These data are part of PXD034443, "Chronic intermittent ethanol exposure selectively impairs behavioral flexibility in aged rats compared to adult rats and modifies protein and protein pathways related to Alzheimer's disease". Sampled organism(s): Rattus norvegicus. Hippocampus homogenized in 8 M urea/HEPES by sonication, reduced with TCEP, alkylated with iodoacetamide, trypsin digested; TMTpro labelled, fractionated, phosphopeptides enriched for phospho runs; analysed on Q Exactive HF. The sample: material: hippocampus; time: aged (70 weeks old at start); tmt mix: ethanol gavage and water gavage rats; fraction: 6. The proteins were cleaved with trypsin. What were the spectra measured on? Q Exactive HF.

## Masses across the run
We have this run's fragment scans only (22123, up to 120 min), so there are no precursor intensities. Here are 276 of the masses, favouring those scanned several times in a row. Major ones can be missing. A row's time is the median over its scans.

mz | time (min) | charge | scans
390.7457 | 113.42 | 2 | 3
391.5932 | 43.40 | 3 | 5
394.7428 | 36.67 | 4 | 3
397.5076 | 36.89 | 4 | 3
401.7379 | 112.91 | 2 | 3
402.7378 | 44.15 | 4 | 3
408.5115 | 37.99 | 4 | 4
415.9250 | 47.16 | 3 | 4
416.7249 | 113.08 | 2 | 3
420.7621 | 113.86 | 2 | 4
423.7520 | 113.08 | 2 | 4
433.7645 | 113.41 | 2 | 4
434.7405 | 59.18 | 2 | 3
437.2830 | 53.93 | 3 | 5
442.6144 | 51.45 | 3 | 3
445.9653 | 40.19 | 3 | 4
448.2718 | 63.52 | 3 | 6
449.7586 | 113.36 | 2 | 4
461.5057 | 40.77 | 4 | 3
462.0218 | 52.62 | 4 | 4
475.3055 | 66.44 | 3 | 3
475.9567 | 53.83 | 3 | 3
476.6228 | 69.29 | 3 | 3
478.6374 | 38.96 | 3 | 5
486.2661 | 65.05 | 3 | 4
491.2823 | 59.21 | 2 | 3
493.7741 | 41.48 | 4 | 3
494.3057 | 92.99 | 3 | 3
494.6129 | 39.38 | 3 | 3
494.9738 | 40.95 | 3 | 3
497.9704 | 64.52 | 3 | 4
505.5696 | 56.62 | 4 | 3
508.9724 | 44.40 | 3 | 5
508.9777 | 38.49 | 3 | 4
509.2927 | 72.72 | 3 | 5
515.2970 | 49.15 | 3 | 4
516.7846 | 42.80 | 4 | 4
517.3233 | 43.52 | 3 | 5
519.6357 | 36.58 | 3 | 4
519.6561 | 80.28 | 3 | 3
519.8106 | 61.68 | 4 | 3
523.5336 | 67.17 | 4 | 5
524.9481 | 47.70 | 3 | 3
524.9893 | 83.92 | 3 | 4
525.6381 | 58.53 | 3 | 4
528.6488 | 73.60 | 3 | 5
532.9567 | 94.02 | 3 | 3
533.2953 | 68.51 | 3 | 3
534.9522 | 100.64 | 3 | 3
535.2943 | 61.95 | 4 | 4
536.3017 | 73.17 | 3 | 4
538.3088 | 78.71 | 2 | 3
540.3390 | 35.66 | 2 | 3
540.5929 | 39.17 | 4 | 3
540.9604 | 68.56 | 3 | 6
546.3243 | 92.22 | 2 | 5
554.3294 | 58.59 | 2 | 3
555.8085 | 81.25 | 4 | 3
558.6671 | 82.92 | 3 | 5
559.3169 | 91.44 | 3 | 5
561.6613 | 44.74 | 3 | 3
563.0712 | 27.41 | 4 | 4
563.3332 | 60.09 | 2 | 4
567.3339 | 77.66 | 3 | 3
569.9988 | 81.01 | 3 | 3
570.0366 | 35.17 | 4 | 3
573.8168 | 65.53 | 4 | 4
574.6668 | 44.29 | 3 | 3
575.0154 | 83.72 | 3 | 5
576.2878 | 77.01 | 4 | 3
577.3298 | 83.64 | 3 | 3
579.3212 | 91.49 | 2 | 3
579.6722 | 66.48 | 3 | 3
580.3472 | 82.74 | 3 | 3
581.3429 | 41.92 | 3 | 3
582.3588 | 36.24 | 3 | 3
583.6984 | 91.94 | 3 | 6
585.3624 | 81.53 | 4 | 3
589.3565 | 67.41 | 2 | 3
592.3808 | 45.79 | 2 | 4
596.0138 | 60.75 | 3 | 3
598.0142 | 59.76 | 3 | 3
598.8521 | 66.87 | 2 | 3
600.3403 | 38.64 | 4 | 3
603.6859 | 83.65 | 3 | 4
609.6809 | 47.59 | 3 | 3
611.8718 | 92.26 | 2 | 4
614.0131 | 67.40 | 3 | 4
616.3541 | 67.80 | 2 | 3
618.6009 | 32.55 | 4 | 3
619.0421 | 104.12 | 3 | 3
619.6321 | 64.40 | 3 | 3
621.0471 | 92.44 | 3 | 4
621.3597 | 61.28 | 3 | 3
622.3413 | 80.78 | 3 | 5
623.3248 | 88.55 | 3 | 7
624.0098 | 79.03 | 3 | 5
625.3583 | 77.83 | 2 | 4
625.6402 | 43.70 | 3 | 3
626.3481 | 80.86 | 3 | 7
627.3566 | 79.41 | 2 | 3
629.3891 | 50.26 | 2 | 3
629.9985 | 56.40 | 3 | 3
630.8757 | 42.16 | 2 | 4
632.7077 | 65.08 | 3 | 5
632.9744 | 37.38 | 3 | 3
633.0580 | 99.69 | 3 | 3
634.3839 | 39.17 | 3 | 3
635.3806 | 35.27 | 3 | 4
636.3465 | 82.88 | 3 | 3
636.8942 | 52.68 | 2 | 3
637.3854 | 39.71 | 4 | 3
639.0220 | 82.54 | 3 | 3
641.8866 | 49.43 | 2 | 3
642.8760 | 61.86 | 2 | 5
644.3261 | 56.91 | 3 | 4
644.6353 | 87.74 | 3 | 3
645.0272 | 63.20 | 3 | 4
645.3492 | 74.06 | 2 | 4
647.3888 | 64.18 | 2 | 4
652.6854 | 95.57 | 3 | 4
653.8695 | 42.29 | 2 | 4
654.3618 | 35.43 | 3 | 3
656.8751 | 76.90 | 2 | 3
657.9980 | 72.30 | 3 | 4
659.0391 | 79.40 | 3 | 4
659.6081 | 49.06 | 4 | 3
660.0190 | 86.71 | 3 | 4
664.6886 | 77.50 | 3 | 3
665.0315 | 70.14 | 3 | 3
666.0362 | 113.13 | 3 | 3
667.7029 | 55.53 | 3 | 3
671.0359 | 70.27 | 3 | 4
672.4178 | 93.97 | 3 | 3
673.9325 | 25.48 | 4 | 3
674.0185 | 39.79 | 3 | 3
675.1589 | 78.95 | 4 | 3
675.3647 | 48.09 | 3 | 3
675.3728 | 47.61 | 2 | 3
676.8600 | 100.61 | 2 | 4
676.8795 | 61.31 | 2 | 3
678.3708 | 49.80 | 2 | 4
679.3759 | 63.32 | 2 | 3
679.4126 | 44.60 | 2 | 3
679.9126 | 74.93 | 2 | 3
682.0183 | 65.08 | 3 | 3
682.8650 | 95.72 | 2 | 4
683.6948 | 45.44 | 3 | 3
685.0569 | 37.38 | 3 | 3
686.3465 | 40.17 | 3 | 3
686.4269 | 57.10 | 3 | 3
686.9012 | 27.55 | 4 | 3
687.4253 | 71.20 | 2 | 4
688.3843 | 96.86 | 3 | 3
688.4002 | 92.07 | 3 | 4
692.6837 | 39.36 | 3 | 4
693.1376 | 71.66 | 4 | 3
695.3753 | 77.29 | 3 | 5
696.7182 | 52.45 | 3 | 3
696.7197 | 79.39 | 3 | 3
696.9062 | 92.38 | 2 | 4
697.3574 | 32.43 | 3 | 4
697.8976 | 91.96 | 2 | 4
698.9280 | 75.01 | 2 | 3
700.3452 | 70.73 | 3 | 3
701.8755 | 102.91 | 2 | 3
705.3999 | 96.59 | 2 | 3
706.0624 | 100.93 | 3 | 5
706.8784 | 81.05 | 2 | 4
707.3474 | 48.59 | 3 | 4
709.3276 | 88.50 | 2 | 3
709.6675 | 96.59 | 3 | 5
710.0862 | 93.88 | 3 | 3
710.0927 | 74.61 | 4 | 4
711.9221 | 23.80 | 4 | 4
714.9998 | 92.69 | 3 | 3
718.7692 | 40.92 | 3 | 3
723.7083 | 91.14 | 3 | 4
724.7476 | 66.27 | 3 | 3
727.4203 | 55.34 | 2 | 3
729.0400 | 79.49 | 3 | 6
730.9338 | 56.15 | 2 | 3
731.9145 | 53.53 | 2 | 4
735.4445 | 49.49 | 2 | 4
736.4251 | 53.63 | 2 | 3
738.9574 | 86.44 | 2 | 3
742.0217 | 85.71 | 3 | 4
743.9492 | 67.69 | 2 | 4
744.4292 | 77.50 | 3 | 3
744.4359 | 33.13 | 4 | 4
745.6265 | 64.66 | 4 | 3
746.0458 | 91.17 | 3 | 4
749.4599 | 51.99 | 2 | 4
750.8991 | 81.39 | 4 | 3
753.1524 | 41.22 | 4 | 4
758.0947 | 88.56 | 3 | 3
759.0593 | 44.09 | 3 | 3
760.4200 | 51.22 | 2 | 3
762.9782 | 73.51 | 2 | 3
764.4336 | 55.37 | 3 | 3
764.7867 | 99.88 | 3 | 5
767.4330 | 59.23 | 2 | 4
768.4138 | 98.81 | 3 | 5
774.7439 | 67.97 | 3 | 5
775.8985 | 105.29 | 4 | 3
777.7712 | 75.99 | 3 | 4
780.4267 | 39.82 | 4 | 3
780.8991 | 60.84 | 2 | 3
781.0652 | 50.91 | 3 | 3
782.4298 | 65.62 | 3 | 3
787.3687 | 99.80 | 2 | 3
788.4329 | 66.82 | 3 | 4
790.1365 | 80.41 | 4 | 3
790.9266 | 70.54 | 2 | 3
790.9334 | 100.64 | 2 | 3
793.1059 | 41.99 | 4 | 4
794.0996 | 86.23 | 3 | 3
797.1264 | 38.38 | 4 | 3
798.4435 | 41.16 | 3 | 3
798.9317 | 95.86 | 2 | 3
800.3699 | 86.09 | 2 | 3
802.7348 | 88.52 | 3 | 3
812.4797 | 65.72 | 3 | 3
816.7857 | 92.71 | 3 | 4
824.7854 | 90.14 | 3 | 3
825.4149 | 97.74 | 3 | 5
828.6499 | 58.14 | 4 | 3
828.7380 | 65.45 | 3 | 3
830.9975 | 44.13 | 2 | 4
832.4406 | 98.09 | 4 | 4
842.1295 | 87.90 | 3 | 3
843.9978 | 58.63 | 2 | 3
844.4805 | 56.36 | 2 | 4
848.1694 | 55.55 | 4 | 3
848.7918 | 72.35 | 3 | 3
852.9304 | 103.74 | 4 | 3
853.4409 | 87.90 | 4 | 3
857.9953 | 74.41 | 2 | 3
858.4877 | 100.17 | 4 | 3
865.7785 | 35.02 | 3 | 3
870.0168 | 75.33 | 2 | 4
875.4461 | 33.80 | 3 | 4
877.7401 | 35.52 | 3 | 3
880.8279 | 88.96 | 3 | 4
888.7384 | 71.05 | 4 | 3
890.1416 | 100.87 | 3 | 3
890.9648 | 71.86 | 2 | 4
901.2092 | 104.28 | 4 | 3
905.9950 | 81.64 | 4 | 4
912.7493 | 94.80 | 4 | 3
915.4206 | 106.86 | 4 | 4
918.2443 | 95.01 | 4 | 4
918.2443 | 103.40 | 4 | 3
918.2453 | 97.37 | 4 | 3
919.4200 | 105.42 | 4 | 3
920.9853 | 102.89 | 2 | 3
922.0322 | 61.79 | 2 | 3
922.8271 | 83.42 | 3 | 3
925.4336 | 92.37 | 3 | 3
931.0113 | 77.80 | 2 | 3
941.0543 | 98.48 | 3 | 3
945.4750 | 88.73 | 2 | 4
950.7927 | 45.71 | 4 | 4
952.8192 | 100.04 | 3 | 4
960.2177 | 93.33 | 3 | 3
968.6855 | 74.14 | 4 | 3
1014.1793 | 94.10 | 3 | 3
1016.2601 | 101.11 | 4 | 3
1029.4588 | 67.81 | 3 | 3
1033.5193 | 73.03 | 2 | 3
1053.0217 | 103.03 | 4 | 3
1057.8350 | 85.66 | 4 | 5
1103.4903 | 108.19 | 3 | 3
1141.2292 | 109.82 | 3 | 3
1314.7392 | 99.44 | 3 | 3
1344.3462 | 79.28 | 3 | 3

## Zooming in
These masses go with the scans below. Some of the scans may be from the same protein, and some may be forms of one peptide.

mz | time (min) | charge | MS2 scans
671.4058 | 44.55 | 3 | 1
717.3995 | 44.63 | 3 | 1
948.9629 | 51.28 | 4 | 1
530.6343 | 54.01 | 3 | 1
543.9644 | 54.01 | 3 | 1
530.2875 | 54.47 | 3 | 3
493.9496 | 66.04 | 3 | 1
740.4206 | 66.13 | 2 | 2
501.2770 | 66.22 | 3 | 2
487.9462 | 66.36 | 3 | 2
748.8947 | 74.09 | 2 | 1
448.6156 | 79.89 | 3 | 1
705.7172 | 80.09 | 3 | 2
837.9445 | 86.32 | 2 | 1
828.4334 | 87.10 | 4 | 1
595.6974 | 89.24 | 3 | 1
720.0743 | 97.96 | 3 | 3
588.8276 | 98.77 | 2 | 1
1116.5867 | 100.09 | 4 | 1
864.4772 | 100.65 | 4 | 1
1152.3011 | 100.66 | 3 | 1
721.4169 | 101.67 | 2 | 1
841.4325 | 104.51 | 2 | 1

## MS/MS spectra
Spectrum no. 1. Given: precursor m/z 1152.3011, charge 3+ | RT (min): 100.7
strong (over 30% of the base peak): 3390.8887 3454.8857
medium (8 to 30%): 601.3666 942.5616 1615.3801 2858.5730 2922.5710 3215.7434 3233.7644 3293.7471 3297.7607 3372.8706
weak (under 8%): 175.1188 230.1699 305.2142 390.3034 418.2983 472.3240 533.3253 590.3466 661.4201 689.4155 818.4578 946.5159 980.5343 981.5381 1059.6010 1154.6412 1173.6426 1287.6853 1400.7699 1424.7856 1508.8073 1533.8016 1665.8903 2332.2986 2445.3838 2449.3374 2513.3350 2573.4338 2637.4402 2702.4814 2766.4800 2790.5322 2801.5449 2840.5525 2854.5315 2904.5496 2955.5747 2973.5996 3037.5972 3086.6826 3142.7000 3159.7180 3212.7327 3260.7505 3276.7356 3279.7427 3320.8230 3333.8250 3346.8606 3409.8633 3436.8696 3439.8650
Candidate: [+304.2071]-IDGVEQLNNILVIGM[+15.9949]TNRPDLIDEALLR
ID confidence: secure
Ion assignments: 175.12 (y1); 305.21 (whole tag); 390.30 (a1); 418.30 (b1); 472.32 (y4); 533.33 (b2); 590.35 (b3); 601.37 (y5); 661.42 (a4); 689.42 (b4); 818.46 (b5); 942.56 (y8); 946.52 (b6); 1059.60 (b7); 1154.64 (y10); 1173.64 (b8); 1287.69 (b9); 1400.77 (b10); 1424.79 (y12); 1508.81 (y13-NH3); 1665.89 (y15-CH4SO); 2332.30 (y21-CH4SO); 2445.38 (y22-CH4SO); 2449.34 (b20-CH4SO); 2513.34 (b20); 2573.43 (y23-CH4SO); 2637.44 (y23); 2702.48 (y24-CH4SO); 2766.48 (y24); 2790.53 (b23-CH4SO); 2801.54 (y25-CH4SO); 2854.53 (b23); 2858.57 (y26-CH4SO); 2904.55 (y26-H2O); 2922.57 (y26); 2973.60 (y27-CH4SO); 3037.60 (y27); 3454.89 (precursor)

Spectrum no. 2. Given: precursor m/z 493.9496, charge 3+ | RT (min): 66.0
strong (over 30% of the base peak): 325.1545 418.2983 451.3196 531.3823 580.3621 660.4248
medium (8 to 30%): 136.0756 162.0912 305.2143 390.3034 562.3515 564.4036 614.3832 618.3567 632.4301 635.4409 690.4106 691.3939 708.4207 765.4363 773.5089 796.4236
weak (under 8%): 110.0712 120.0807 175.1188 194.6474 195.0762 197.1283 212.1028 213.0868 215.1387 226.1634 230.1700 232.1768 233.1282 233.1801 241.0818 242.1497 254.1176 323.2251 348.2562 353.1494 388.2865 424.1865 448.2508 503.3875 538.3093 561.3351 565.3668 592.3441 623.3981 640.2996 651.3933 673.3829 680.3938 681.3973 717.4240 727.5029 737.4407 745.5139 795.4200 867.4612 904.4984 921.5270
Candidate: [+304.2071]-IFDDAYK[+304.2071]
ID confidence: probable
Ion assignments: 120.08 (imm. F); 136.08 (imm. Y); 226.16 (y1++); 305.21 (whole tag); 390.30 (a1); 418.30 (b1); 451.32 (y1); 565.37 (b2); 614.38 (y2); 680.39 (b3); 795.42 (b4)

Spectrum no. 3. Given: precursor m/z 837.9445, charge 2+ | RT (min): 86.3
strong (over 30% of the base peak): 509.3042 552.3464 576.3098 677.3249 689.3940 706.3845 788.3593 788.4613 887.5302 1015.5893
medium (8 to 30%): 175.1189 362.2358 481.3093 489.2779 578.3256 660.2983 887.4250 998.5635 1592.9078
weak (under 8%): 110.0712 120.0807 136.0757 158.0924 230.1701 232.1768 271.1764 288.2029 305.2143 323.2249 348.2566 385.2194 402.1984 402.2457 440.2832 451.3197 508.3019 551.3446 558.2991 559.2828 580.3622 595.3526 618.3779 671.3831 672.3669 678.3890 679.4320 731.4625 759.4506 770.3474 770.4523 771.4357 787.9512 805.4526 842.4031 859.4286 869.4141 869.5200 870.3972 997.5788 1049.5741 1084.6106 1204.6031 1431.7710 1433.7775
Candidate: [+304.2071]-GFC[+47.9847]QVVISSNLR
ID confidence: probable
Ion assignments: 120.08 (imm. F); 158.09 (y1-NH3); 175.12 (y1); 271.18 (y2-NH3); 288.20 (y2); 305.21 (whole tag); 362.24 (b1); 385.22 (y3-NH3); 402.20 (int. ISSN); 402.25 (y3); 440.28 (int. QVVI); 481.31 (a2); 489.28 (y4); 508.30 (y9++); 509.30 (b2); 558.30 (y5-H2O); 559.28 (y5-NH3); 576.31 (y5); 660.30 (b3); 671.38 (y6-H2O); 672.37 (y6-NH3); 689.39 (y6); 770.35 (b4-H2O); 770.45 (y7-H2O); 771.44 (y7-NH3); 788.36 (b4); 788.46 (y7); 859.43 (a5); 869.41 (b5-H2O); 869.52 (y8-H2O); 870.40 (b5-NH3); 887.43 (b5); 887.53 (y8); 997.58 (y9-H2O); 998.56 (y9-NH3); 1015.59 (y9)

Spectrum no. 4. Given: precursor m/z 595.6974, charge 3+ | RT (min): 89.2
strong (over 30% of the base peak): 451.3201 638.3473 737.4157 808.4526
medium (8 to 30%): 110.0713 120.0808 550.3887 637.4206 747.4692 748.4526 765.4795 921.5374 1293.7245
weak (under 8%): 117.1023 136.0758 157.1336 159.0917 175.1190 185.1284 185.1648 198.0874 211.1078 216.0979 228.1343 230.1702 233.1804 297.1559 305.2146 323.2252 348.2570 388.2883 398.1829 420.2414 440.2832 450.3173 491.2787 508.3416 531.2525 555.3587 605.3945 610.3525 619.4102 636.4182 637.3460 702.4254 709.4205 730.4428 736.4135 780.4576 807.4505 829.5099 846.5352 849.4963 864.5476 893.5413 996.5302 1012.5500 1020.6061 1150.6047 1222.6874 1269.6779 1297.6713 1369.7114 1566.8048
Candidate: [+304.2071]-DAFVAIVQSVK[+304.2071]
ID confidence: secure
Ion assignments: 120.08 (imm. F); 157.13 (int. AI-CO); 185.13 (int. AI); 198.09 (int. QS-H2O); 216.10 (int. QS); 228.13 (int. VQ); 305.21 (whole tag); 420.24 (b1); 451.32 (y1); 491.28 (b2); 550.39 (y2); 610.35 (a3); 619.41 (y3-H2O); 637.42 (y3); 638.35 (b3); 709.42 (a4); 737.42 (b4); 747.47 (y4-H2O); 748.45 (y4-NH3); 765.48 (y4); 780.46 (a5); 808.45 (b5); 846.54 (y5-H2O); 864.55 (y5); 893.54 (a6); 921.54 (b6); 1020.61 (b7)

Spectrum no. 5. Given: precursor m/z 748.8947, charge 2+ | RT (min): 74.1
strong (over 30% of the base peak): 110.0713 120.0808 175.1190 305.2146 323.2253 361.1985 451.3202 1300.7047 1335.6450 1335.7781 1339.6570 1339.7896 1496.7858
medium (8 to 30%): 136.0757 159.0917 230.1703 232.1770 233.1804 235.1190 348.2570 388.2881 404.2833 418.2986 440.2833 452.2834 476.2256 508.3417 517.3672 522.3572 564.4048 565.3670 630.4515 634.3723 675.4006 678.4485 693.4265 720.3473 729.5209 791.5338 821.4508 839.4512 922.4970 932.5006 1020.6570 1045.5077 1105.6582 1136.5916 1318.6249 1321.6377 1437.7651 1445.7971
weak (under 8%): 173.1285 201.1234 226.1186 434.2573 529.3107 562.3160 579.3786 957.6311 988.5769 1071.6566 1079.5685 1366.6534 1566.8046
Candidate: [+304.2071]-FLQVNDDWR
ID confidence: secure
Ion assignments: 120.08 (imm. F); 159.09 (imm. W); 175.12 (y1); 305.21 (whole tag); 361.20 (y2); 452.28 (b1); 476.23 (y3); 565.37 (b2); 693.43 (b3); 1045.51 (y8); 1136.59 (b7); 1496.79 (precursor)

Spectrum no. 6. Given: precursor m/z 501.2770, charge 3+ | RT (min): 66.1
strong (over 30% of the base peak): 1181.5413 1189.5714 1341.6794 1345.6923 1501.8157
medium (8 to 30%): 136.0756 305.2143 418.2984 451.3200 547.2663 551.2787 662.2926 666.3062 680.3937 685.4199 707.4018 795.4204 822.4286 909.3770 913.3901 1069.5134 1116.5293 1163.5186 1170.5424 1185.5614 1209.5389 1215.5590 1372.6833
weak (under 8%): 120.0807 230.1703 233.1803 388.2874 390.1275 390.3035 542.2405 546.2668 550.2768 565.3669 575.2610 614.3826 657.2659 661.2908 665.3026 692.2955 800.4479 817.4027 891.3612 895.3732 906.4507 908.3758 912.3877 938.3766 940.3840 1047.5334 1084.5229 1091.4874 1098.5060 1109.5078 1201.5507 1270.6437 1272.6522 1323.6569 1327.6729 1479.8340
Candidate: [+304.2071]-IFDDAYK[+304.2071] + a sodium ion in place of a proton (+21.982 Da) (site open)
ID confidence: uncertain
Ion assignments: 120.08 (imm. F); 136.08 (imm. Y); 305.21 (whole tag); 390.30 (a1); 418.30 (b1); 451.32 (y1); 565.37 (b2); 614.38 (y2); 680.39 (b3); 685.42 (y3); 817.40 (b4); 822.43 (y4); 1084.52 (y6); 1501.82 (precursor)

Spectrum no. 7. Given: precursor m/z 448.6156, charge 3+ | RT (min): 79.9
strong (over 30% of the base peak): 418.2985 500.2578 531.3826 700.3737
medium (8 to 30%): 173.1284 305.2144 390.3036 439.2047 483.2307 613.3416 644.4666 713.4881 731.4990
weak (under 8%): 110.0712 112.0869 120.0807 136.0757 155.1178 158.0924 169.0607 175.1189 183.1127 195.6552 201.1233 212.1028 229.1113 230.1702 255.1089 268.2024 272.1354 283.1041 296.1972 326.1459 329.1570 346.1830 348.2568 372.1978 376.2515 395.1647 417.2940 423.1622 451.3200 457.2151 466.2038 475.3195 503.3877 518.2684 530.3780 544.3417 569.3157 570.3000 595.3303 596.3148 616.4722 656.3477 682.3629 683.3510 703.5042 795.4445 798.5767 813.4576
Candidate: [+304.2071]-ILISLAT[-18.0106]GNR
ID confidence: probable
Ion assignments: 112.09 (imm. R-NH3); 158.09 (y1-NH3); 173.13 (int. IS-CO); 175.12 (y1); 183.11 (int. IS-H2O); 201.12 (int. IS); 212.10 (int. AT[-18.0106]G); 255.11 (int. T[-18.0106]GN); 272.14 (y2-NH3); 305.21 (whole tag); 326.15 (int. AT[-18.0106]GN); 329.16 (y3-NH3); 346.18 (y3); 390.30 (a1); 418.30 (b1); 483.23 (y5-NH3); 500.26 (y5); 503.39 (a2); 531.38 (b2); 595.33 (y6-H2O); 596.31 (y6-NH3); 613.34 (y6); 616.47 (a3); 644.47 (b3); 682.36 (y7-H2O); 683.35 (y7-NH3); 700.37 (y7); 703.50 (a4); 713.49 (b4-H2O); 731.50 (b4); 795.44 (y8-H2O); 813.46 (y8)

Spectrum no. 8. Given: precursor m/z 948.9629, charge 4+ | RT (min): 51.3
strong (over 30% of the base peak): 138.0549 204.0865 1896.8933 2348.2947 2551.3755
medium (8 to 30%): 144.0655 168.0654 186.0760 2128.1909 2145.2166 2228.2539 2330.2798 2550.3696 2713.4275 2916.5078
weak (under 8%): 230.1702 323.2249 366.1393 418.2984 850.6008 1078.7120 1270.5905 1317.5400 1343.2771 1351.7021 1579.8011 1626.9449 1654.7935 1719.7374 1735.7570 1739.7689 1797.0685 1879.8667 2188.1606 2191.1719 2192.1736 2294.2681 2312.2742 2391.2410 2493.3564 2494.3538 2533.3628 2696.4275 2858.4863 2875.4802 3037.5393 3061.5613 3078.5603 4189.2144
Candidate: [+304.2071]-IK[+304.2071]LDN[+1647.6132]YSTQELGR
ID confidence: probable
Ion assignments: 138.05 (HexNAc fragment oxonium); 144.07 (HexNAc fragment oxonium); 168.07 (HexNAc-2H2O oxonium); 186.08 (HexNAc-H2O oxonium); 204.09 (HexNAc oxonium); 366.14 (HexHexNAc oxonium); 418.30 (b1); 850.60 (b2); 1078.71 (b4); 2145.22 (Y0); 2348.29 (Y1); 2494.35 (Y1+Fuc); 2551.38 (Y2); 2713.43 (Y3); 2875.48 (Y4); 3037.54 (Y5)

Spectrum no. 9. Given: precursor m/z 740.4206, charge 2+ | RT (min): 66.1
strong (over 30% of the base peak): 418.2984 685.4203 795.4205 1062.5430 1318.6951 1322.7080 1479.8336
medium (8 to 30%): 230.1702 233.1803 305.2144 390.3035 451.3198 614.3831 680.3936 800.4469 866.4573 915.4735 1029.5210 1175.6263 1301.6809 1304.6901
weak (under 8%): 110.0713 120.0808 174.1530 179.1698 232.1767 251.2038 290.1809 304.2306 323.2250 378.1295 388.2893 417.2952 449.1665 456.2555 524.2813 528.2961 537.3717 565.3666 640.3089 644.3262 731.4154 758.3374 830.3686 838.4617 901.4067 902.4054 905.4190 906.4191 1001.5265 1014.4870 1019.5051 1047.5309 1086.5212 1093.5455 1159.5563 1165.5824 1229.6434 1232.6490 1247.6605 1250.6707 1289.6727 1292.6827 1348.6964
The same neutral mass as scan 2, in a different charge state and at about the same time. Recurring here: that scan's b1, b2, b3, b4, y1 and y2.
Candidate: [+304.2071]-IFDDAYK[+304.2071]
ID confidence: secure
Ion assignments: 120.08 (imm. F); 305.21 (whole tag); 378.13 (int. FDD); 390.30 (a1); 418.30 (b1); 449.17 (int. FDDA); 451.32 (y1); 537.37 (a2); 565.37 (b2); 614.38 (y2); 680.39 (b3); 685.42 (y3); 731.42 (precursor-H2O++); 795.42 (b4); 800.45 (y4); 838.46 (a5); 866.46 (b5); 915.47 (y5); 1001.53 (a6); 1029.52 (b6); 1062.54 (y6); 1479.83 (precursor)

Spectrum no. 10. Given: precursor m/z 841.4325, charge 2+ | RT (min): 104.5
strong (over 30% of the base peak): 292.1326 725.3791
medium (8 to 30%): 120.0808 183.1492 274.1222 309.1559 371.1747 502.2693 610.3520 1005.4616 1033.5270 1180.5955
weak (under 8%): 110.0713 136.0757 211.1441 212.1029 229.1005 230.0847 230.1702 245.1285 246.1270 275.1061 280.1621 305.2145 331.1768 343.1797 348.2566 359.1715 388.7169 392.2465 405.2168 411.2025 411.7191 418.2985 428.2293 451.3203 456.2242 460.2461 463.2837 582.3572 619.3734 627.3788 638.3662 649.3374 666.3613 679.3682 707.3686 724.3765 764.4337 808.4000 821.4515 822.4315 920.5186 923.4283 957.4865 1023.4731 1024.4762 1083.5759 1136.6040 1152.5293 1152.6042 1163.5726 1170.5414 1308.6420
Candidate: [+304.2071]-SAFDPPNFPIC[+57.0215]L
ID confidence: secure
Ion assignments: 120.08 (imm. F); 183.15 (int. PI-CO); 211.14 (int. PI); 212.10 (int. PN); 245.13 (int. FP); 274.12 (y2-H2O); 292.13 (y2); 305.21 (whole tag); 309.16 (int. PPN); 359.17 (int. PNF); 371.17 (int. PIC[+57.0215]); 392.25 (b1); 405.22 (y3); 456.22 (int. PPNF); 463.28 (b2); 502.27 (y4); 582.36 (a3); 610.35 (b3); 649.34 (y5); 666.36 (int. PPNFPI); 707.37 (b4-H2O); 725.38 (b4); 822.43 (b5); 957.49 (y8); 1033.53 (b7); 1152.60 (a8); 1163.57 (b8-NH3); 1180.60 (b8)

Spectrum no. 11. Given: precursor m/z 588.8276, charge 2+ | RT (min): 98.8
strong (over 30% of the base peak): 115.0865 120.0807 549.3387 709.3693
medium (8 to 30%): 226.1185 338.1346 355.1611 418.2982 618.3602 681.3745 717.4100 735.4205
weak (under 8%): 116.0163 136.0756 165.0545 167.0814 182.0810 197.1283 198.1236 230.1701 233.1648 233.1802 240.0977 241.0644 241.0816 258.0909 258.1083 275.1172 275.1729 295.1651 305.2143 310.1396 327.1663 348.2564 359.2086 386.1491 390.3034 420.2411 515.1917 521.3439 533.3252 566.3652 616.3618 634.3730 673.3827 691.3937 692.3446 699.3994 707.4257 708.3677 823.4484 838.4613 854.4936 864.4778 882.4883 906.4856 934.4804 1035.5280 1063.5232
Candidate: [+304.2071]-DLTTFLY
ID confidence: secure
Ion assignments: 120.08 (imm. F); 136.08 (imm. Y); 182.08 (y1); 295.17 (y2); 305.21 (whole tag); 420.24 (b1); 533.33 (b2); 616.36 (b3-H2O); 634.37 (b3); 707.43 (a4); 717.41 (b4-H2O); 735.42 (b4); 854.49 (a5); 864.48 (b5-H2O); 882.49 (b5)

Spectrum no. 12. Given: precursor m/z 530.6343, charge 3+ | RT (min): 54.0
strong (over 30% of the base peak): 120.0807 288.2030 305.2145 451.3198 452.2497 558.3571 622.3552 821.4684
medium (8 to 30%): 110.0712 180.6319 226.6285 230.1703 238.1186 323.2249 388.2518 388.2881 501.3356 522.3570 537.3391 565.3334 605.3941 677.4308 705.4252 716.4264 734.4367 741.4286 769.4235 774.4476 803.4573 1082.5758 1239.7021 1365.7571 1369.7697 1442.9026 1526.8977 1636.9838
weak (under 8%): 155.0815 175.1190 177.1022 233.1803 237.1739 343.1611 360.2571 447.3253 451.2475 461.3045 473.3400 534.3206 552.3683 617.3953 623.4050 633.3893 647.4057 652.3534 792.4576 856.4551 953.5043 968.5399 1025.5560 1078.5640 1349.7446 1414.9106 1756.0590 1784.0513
Candidate: [+304.2071]-M[+15.9949]IGFSE[-18.0106]TAK[+304.2071]
ID confidence: uncertain
Competing matches: [+304.2071]-M[+15.9949]IGFSET[-18.0106]AK[+304.2071] - uncertain
The doubt is over which residue is modified.
Ion assignments, taking the likeliest candidate: 120.08 (imm. F); 305.21 (whole tag); 451.32 (y1); 452.25 (b1); 501.34 (b2-CH4SO); 522.36 (y2); 537.34 (a2); 558.36 (b3-CH4SO); 565.33 (b2); 605.39 (y3-H2O); 622.36 (b3); 623.41 (y3); 705.43 (b4-CH4SO); 716.43 (y4-H2O); 734.44 (y4); 741.43 (a4); 769.42 (b4); 792.46 (b5-CH4SO); 803.46 (y5-H2O); 821.47 (y5); 856.46 (b5); 968.54 (y6); 1025.56 (y7)

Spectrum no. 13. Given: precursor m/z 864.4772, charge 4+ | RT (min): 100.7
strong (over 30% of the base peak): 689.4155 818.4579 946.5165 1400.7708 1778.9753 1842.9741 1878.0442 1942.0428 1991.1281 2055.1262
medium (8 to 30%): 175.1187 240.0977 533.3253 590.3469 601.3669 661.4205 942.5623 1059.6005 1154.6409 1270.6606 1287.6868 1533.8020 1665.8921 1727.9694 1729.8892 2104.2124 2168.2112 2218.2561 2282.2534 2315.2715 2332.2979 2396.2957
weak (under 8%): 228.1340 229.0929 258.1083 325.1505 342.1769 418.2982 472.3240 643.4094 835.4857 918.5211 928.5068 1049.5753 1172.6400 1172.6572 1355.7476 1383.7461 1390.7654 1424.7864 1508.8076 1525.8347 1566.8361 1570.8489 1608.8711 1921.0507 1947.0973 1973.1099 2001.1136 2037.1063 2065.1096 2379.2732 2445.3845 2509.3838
Same neutral mass as scan 1, in a different charge state and at about the same time. Recurring here: scan 1's b9, b10, y1, y4, y5, y8, y10 and y12.
Candidate: [+304.2071]-IDGVEQLNNILVIGM[+15.9949]TNRPDLIDEALLR
ID confidence: secure
Ion assignments: 175.12 (y1); 228.13 (int. LN); 229.09 (int. NN); 240.10 (int. EQ-H2O); 258.11 (int. EQ); 342.18 (int. LNN); 418.30 (b1); 472.32 (y4); 533.33 (b2); 590.35 (b3); 601.37 (y5); 661.42 (a4); 689.42 (b4); 818.46 (b5); 918.52 (a6); 928.51 (b6-H2O); 942.56 (y8); 946.52 (b6); 1059.60 (b7); 1154.64 (y10); 1270.66 (b9-NH3); 1287.69 (b9); 1383.75 (y24++); 1400.77 (b10); 1424.79 (y12); 1508.81 (y13-NH3); 1525.83 (y13); 1608.87 (y14-CH4SO); 1665.89 (y15-CH4SO); 1729.89 (y15); 1778.98 (y16-CH4SO); 1842.97 (y16); 1878.04 (y17-CH4SO); 1942.04 (y17); 1991.13 (y18-CH4SO); 2037.11 (y18-H2O); 2055.13 (y18); 2104.21 (y19-CH4SO); 2168.21 (y19); 2218.26 (y20-CH4SO); 2282.25 (y20); 2332.30 (y21-CH4SO); 2379.27 (y21-NH3); 2396.30 (y21); 2445.38 (y22-CH4SO); 2509.38 (y22)

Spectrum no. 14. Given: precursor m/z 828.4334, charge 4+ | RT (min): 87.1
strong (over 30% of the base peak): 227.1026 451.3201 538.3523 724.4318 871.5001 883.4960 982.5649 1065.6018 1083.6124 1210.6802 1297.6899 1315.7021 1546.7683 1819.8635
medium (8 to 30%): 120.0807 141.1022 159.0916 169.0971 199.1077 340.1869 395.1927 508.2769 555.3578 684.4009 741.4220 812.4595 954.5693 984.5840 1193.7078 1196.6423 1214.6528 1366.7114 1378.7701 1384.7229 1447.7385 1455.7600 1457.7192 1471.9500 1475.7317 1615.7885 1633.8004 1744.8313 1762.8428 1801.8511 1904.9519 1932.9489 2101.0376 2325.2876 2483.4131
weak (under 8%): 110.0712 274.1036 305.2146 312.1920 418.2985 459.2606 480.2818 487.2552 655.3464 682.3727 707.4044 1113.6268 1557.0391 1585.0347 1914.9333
Candidate: [+304.2071]-LHEGAAVTMTC[+57.0215]ASEGLPAPEIFWSK[+304.2071]
ID confidence: secure
Ion assignments: 110.07 (imm. H); 120.08 (imm. F); 141.10 (int. PA-CO); 159.09 (imm. W); 169.10 (int. PA); 199.11 (int. PE-CO); 227.10 (int. PE); 274.10 (int. SEG); 305.21 (whole tag); 340.19 (int. PEI); 395.19 (int. PAPE); 418.30 (b1); 451.32 (y1); 487.26 (int. PEIF); 508.28 (int. PAPEI); 538.35 (y2); 555.36 (b2); 655.35 (int. PAPEIF); 684.40 (b3); 707.40 (y3-NH3); 724.43 (y3); 741.42 (b4); 812.46 (b5); 871.50 (y4); 883.50 (b6); 954.57 (a7); 982.56 (b7); 984.58 (y5); 1065.60 (b8-H2O); 1083.61 (b8); 1113.63 (y6); 1196.64 (b9-H2O); 1210.68 (y7); 1214.65 (b9); 1297.69 (b10-H2O); 1315.70 (b10); 1378.77 (y9); 1447.74 (a11); 1457.72 (b11-H2O); 1475.73 (b11); 1546.77 (b12); 1615.79 (b13-H2O); 1633.80 (b13); 1744.83 (b14-H2O); 1762.84 (b14); 1801.85 (b15-H2O); 1819.86 (b15); 1904.95 (a16); 1914.93 (b16-H2O); 1932.95 (b16); 2101.04 (b18)

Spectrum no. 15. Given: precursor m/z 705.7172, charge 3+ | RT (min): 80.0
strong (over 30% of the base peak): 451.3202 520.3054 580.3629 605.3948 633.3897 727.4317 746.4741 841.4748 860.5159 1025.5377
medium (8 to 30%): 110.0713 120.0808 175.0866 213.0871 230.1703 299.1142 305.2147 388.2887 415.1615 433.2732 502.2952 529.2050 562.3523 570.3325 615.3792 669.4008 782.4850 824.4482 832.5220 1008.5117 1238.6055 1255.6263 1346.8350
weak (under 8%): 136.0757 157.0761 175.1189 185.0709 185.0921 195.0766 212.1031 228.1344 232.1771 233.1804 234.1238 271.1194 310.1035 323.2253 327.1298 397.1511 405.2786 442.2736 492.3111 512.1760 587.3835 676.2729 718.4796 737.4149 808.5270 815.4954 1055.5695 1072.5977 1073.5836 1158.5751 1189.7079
Candidate: [+304.2071]-QSIINPDW[+15.9949]NFEK[+304.2071]
ID confidence: probable
Ion assignments: 120.08 (imm. F); 185.09 (int. PD-CO); 212.10 (int. NP); 213.09 (int. PD); 228.13 (int. IN); 305.21 (whole tag); 327.13 (int. NPD); 405.28 (a1); 415.16 (int. PDW[+15.9949]); 433.27 (b1); 451.32 (y1); 492.31 (a2); 502.30 (b2-H2O); 520.31 (b2); 529.21 (int. NPDW[+15.9949]); 562.35 (y2-H2O); 580.36 (y2); 605.39 (a3); 615.38 (b3-H2O); 633.39 (b3); 676.27 (int. PDW[+15.9949]NF); 718.48 (a4); 727.43 (y3); 746.47 (b4); 824.45 (y4-NH3); 832.52 (a5); 841.47 (y4); 860.52 (b5); 1025.54 (y5-H2O); 1055.57 (b7-NH3); 1072.60 (b7); 1158.58 (y6); 1238.61 (y7-NH3); 1255.63 (y7)

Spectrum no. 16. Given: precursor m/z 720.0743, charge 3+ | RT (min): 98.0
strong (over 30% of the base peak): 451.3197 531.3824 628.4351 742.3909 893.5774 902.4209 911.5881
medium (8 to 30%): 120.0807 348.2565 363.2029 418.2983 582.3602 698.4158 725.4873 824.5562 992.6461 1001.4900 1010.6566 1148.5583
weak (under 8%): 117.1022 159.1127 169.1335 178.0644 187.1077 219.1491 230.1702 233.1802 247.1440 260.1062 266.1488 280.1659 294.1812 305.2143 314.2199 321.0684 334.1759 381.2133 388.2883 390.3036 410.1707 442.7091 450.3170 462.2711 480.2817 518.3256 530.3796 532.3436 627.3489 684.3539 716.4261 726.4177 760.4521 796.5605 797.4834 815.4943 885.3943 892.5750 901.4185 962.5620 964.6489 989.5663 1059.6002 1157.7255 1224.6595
Candidate: [+304.2071]-ILPPVSVFVC[+57.0215]C[+57.0215]MK[+304.2071]
ID confidence: secure
Ion assignments: 120.08 (imm. F); 159.11 (int. VS-CO); 187.11 (int. VS); 219.15 (int. VF-CO); 247.14 (int. VF); 260.11 (int. VC[+57.0215]); 294.18 (int. PPV); 305.21 (whole tag); 321.07 (int. C[+57.0215]C[+57.0215]); 334.18 (int. SVF); 381.21 (int. PPVS); 390.30 (a1); 418.30 (b1); 451.32 (y1); 480.28 (int. PPVSV); 531.38 (b2); 582.36 (y2); 627.35 (int. PPVSVF); 628.44 (b3); 725.49 (b4); 742.39 (y3); 796.56 (a5); 824.56 (b5); 885.39 (y4-NH3); 893.58 (b6-H2O); 902.42 (y4); 911.59 (b6); 992.65 (b7-H2O); 1001.49 (y5); 1010.66 (b7); 1148.56 (y6); 1157.73 (b8)

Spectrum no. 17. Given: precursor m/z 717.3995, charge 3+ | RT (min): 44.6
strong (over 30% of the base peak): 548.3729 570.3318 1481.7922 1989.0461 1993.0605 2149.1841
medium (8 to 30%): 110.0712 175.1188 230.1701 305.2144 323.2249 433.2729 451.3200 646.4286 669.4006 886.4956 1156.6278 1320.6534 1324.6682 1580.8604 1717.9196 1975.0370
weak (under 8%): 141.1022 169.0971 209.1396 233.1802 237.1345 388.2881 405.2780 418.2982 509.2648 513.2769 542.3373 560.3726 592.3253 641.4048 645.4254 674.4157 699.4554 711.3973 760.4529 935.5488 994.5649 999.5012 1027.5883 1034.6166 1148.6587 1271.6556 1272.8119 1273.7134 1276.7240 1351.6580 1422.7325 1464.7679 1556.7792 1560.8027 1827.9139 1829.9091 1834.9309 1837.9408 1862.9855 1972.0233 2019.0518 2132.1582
Candidate: no confident match

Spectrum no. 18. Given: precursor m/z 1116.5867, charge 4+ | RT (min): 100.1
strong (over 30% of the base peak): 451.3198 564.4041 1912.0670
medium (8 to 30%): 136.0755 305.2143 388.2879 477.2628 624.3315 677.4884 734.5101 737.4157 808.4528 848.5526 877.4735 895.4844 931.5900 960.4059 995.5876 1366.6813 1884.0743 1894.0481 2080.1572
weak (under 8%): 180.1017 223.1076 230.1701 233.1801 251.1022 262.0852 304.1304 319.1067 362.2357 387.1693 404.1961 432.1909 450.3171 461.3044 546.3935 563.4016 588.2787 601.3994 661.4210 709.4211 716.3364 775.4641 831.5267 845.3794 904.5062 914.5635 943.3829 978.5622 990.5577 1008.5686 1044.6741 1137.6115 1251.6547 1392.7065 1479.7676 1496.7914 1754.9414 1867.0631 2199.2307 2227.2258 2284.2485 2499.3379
Candidate: [+304.2071]-GDFLASLENDIK[+304.2071]PAFGTNQEDYASYIM[+15.9949]NGIIK[+304.2071]
ID confidence: secure
Ion assignments: 136.08 (imm. Y); 223.11 (int. SY-CO); 251.10 (int. SY); 262.09 (int. M[+15.9949]N); 305.21 (whole tag); 319.11 (int. M[+15.9949]NG); 362.24 (b1); 432.19 (int. IM[+15.9949]NG); 451.32 (y1); 477.26 (b2); 546.39 (y2-H2O); 564.40 (y2); 588.28 (int. PAFGTN); 601.40 (int. K[+304.2071]PA); 624.33 (b3); 661.42 (int. DIK[+304.2071]); 677.49 (y3); 709.42 (a4); 734.51 (y4); 737.42 (b4); 775.46 (int. NDIK[+304.2071]); 808.45 (b5); 831.53 (y5-NH3); 848.55 (y5); 877.47 (b6-H2O); 895.48 (b6); 931.59 (y6-CH4SO); 978.56 (y6-NH3); 990.56 (b7-H2O); 995.59 (y6); 1008.57 (b7); 1044.67 (y7-CH4SO); 1137.61 (b8); 1251.65 (b9); 1366.68 (b10); 1479.77 (b11); 1884.07 (a12); 1894.05 (b12-H2O); 1912.07 (b12); 2080.16 (b14); 2199.23 (a15); 2227.23 (b15); 2284.25 (b16); 2499.34 (b18)

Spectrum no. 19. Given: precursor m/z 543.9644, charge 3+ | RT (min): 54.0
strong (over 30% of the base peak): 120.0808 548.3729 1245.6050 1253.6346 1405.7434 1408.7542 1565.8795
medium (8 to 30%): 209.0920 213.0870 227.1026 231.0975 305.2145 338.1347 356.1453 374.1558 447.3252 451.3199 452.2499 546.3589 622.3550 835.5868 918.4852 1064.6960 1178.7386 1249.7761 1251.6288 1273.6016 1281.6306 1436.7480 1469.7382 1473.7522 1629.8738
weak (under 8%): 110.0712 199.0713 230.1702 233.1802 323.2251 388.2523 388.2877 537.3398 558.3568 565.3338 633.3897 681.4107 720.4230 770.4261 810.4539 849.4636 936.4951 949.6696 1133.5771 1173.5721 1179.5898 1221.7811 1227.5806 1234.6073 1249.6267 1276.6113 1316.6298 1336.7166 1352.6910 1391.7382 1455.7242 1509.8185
Candidate: no peptide assigned

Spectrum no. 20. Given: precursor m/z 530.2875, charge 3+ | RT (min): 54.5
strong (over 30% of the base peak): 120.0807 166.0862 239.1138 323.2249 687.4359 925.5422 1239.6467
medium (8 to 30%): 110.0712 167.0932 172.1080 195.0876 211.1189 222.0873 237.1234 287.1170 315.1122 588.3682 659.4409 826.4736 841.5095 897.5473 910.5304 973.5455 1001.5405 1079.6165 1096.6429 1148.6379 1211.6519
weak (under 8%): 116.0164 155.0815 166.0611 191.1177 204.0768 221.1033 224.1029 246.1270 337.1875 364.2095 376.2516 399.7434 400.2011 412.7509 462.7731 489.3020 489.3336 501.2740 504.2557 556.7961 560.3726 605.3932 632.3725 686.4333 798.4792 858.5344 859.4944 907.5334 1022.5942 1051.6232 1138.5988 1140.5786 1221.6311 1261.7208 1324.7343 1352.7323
Candidate: [+304.2071]-THPSVVPGC[+57.0215]IAF
ID confidence: secure
Ion assignments: 110.07 (imm. H); 120.08 (imm. F); 155.08 (int. PG); 166.09 (y1); 237.12 (y2); 315.11 (int. PGC[+57.0215]); 364.21 (b4++); 798.48 (a5); 826.47 (b5); 897.55 (a6); 907.53 (b6-H2O); 925.54 (b6); 1022.59 (b7); 1051.62 (a8); 1079.62 (b8); 1211.65 (a9); 1221.63 (b9-H2O); 1239.65 (b9); 1324.73 (a10); 1352.73 (b10)

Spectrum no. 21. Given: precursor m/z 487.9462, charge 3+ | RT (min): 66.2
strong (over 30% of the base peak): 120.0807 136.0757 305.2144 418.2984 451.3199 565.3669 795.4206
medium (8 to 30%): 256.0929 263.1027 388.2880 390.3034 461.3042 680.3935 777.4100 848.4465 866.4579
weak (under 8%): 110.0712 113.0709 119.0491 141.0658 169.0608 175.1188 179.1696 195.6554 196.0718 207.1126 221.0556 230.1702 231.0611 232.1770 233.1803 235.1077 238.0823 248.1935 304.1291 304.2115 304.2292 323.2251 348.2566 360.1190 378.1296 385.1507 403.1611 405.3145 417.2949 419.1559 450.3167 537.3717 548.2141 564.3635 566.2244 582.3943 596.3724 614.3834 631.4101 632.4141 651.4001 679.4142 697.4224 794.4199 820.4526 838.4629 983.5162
Candidate: no reliable match

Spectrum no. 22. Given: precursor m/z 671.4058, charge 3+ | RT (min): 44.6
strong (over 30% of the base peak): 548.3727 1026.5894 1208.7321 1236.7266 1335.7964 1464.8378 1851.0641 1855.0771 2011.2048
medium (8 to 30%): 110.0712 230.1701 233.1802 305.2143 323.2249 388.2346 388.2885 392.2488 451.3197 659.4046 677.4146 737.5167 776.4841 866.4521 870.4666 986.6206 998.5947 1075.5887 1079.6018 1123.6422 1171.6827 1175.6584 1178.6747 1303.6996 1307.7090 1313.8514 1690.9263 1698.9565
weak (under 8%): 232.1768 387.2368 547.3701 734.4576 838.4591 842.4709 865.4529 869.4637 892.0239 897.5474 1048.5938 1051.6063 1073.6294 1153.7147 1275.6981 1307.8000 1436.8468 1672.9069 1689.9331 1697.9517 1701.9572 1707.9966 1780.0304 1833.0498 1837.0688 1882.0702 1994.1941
Candidate: [+304.2071]-K[+304.2071]C[+57.0215]EPIVEPK[+304.2071]
ID confidence: secure
Ion assignments: 305.21 (whole tag); 451.32 (y1); 548.37 (y2); 659.40 (y3-H2O); 677.41 (y3); 737.52 (b1); 776.48 (y4); 897.55 (b2); 986.62 (y6); 998.59 (a3); 1026.59 (b3); 1123.64 (b4); 1208.73 (a5); 1236.73 (b5); 1275.70 (y8); 1307.80 (a6); 1335.80 (b6); 1436.85 (a7); 1464.84 (b7)

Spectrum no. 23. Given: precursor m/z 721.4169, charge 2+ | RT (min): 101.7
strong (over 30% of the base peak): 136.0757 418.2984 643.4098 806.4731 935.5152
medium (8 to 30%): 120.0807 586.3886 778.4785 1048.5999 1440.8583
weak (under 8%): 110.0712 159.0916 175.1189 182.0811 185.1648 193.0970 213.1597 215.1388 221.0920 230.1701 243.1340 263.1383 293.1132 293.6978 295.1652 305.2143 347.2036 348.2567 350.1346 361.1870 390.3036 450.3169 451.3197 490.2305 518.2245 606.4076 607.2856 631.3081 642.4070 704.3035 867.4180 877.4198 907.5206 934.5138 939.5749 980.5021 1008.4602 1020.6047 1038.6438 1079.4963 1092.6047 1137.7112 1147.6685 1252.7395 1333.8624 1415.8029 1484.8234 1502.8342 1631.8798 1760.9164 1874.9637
Candidate: [+304.2071]-LPAGYEIVLY
ID confidence: secure
Ion assignments: 136.08 (imm. Y); 182.08 (y1); 185.16 (int. IV-CO); 193.10 (int. GY-CO); 213.16 (int. IV); 215.14 (int. EI-CO); 221.09 (int. GY); 243.13 (int. EI); 293.11 (int. YE); 295.17 (y2); 305.21 (whole tag); 350.13 (int. GYE); 390.30 (a1); 418.30 (b1); 518.22 (int. PAGYE); 586.39 (b3); 631.31 (int. PAGYEI); 643.41 (b4); 778.48 (a5); 806.47 (b5); 907.52 (a6); 935.52 (b6); 1020.60 (a7); 1048.60 (b7); 1147.67 (b8)

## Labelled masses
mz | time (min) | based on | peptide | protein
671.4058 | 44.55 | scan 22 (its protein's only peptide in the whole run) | [+304.2071]-K[+304.2071]C[+57.0215]EPIVEPK[+304.2071] | P2rx7 (rests on one peptide)
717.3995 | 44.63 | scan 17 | unlabelled | -
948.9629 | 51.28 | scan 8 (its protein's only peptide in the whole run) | [+304.2071]-IK[+304.2071]LDN[+1647.6132]YSTQELGR | Nt5e (rests on one peptide)
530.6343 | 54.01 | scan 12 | [+304.2071]-M[+15.9949]IGFSE[-18.0106]TAK[+304.2071] (site uncertain) | Nsf
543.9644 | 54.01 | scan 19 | unlabelled | -
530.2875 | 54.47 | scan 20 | [+304.2071]-THPSVVPGC[+57.0215]IAF | Nsf
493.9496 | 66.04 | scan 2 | [+304.2071]-IFDDAYK[+304.2071] | Nsf
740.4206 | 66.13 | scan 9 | [+304.2071]-IFDDAYK[+304.2071] | Nsf
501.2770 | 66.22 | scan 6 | [+304.2071]-IFDDAYK[+304.2071] with a sodium ion in place of a proton (+21.982 Da); the site is not settled (only a guess) | Nsf, if the peptide is right
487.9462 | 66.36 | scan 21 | unlabelled | -
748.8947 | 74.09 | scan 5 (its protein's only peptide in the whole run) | [+304.2071]-FLQVNDDWR | Alg12 (rests on one peptide)
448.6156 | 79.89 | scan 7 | [+304.2071]-ILISLAT[-18.0106]GNR | Anxa6
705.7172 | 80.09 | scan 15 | [+304.2071]-QSIINPDW[+15.9949]NFEK[+304.2071] | Nsf
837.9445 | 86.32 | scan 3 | [+304.2071]-GFC[+47.9847]QVVISSNLR | Slc12a5
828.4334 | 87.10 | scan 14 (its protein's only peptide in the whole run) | [+304.2071]-LHEGAAVTMTC[+57.0215]ASEGLPAPEIFWSK[+304.2071] | Vcam1 (rests on one peptide)
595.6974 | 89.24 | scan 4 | [+304.2071]-DAFVAIVQSVK[+304.2071] | Anxa6
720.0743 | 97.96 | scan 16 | [+304.2071]-ILPPVSVFVC[+57.0215]C[+57.0215]MK[+304.2071] | Padi2
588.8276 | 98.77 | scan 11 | [+304.2071]-DLTTFLY | Slc12a5
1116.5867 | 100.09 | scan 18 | [+304.2071]-GDFLASLENDIK[+304.2071]PAFGTNQEDYASYIM[+15.9949]NGIIK[+304.2071] | Nsf
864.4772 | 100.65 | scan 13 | [+304.2071]-IDGVEQLNNILVIGM[+15.9949]TNRPDLIDEALLR | Nsf
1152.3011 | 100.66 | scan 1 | [+304.2071]-IDGVEQLNNILVIGM[+15.9949]TNRPDLIDEALLR | Nsf
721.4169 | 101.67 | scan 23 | [+304.2071]-LPAGYEIVLY | Padi2
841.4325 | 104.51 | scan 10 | [+304.2071]-SAFDPPNFPIC[+57.0215]L | Slc12a5

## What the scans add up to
- Scans 1, 2, 9, 12, 13, 15, 18 and 20: 6 peptides of Vesicle-fusing ATPase (Nsf, Q9QUL6). These scans cover residues 51-62, 206-217, 358-385, 478-509, 573-581 and 588-594 of its 744 residues. Scan 6 may belong here too.
- Scans 3, 10 and 11: 3 peptides of Solute carrier family 12 member 5 (Slc12a5, Q63633). These scans cover residues 300-311, 763-774 and 897-903 of its 1139 residues.
- Scans 4 and 7: 2 peptides of Annexin A6 (Anxa6, P48037). These scans cover residues 500-509 and 588-598 of its 673 residues.
- Scans 16 and 23: 2 peptides of Protein-arginine deiminase type-2 (Padi2, P20717). These scans cover residues 194-203 and 303-315 of its 665 residues.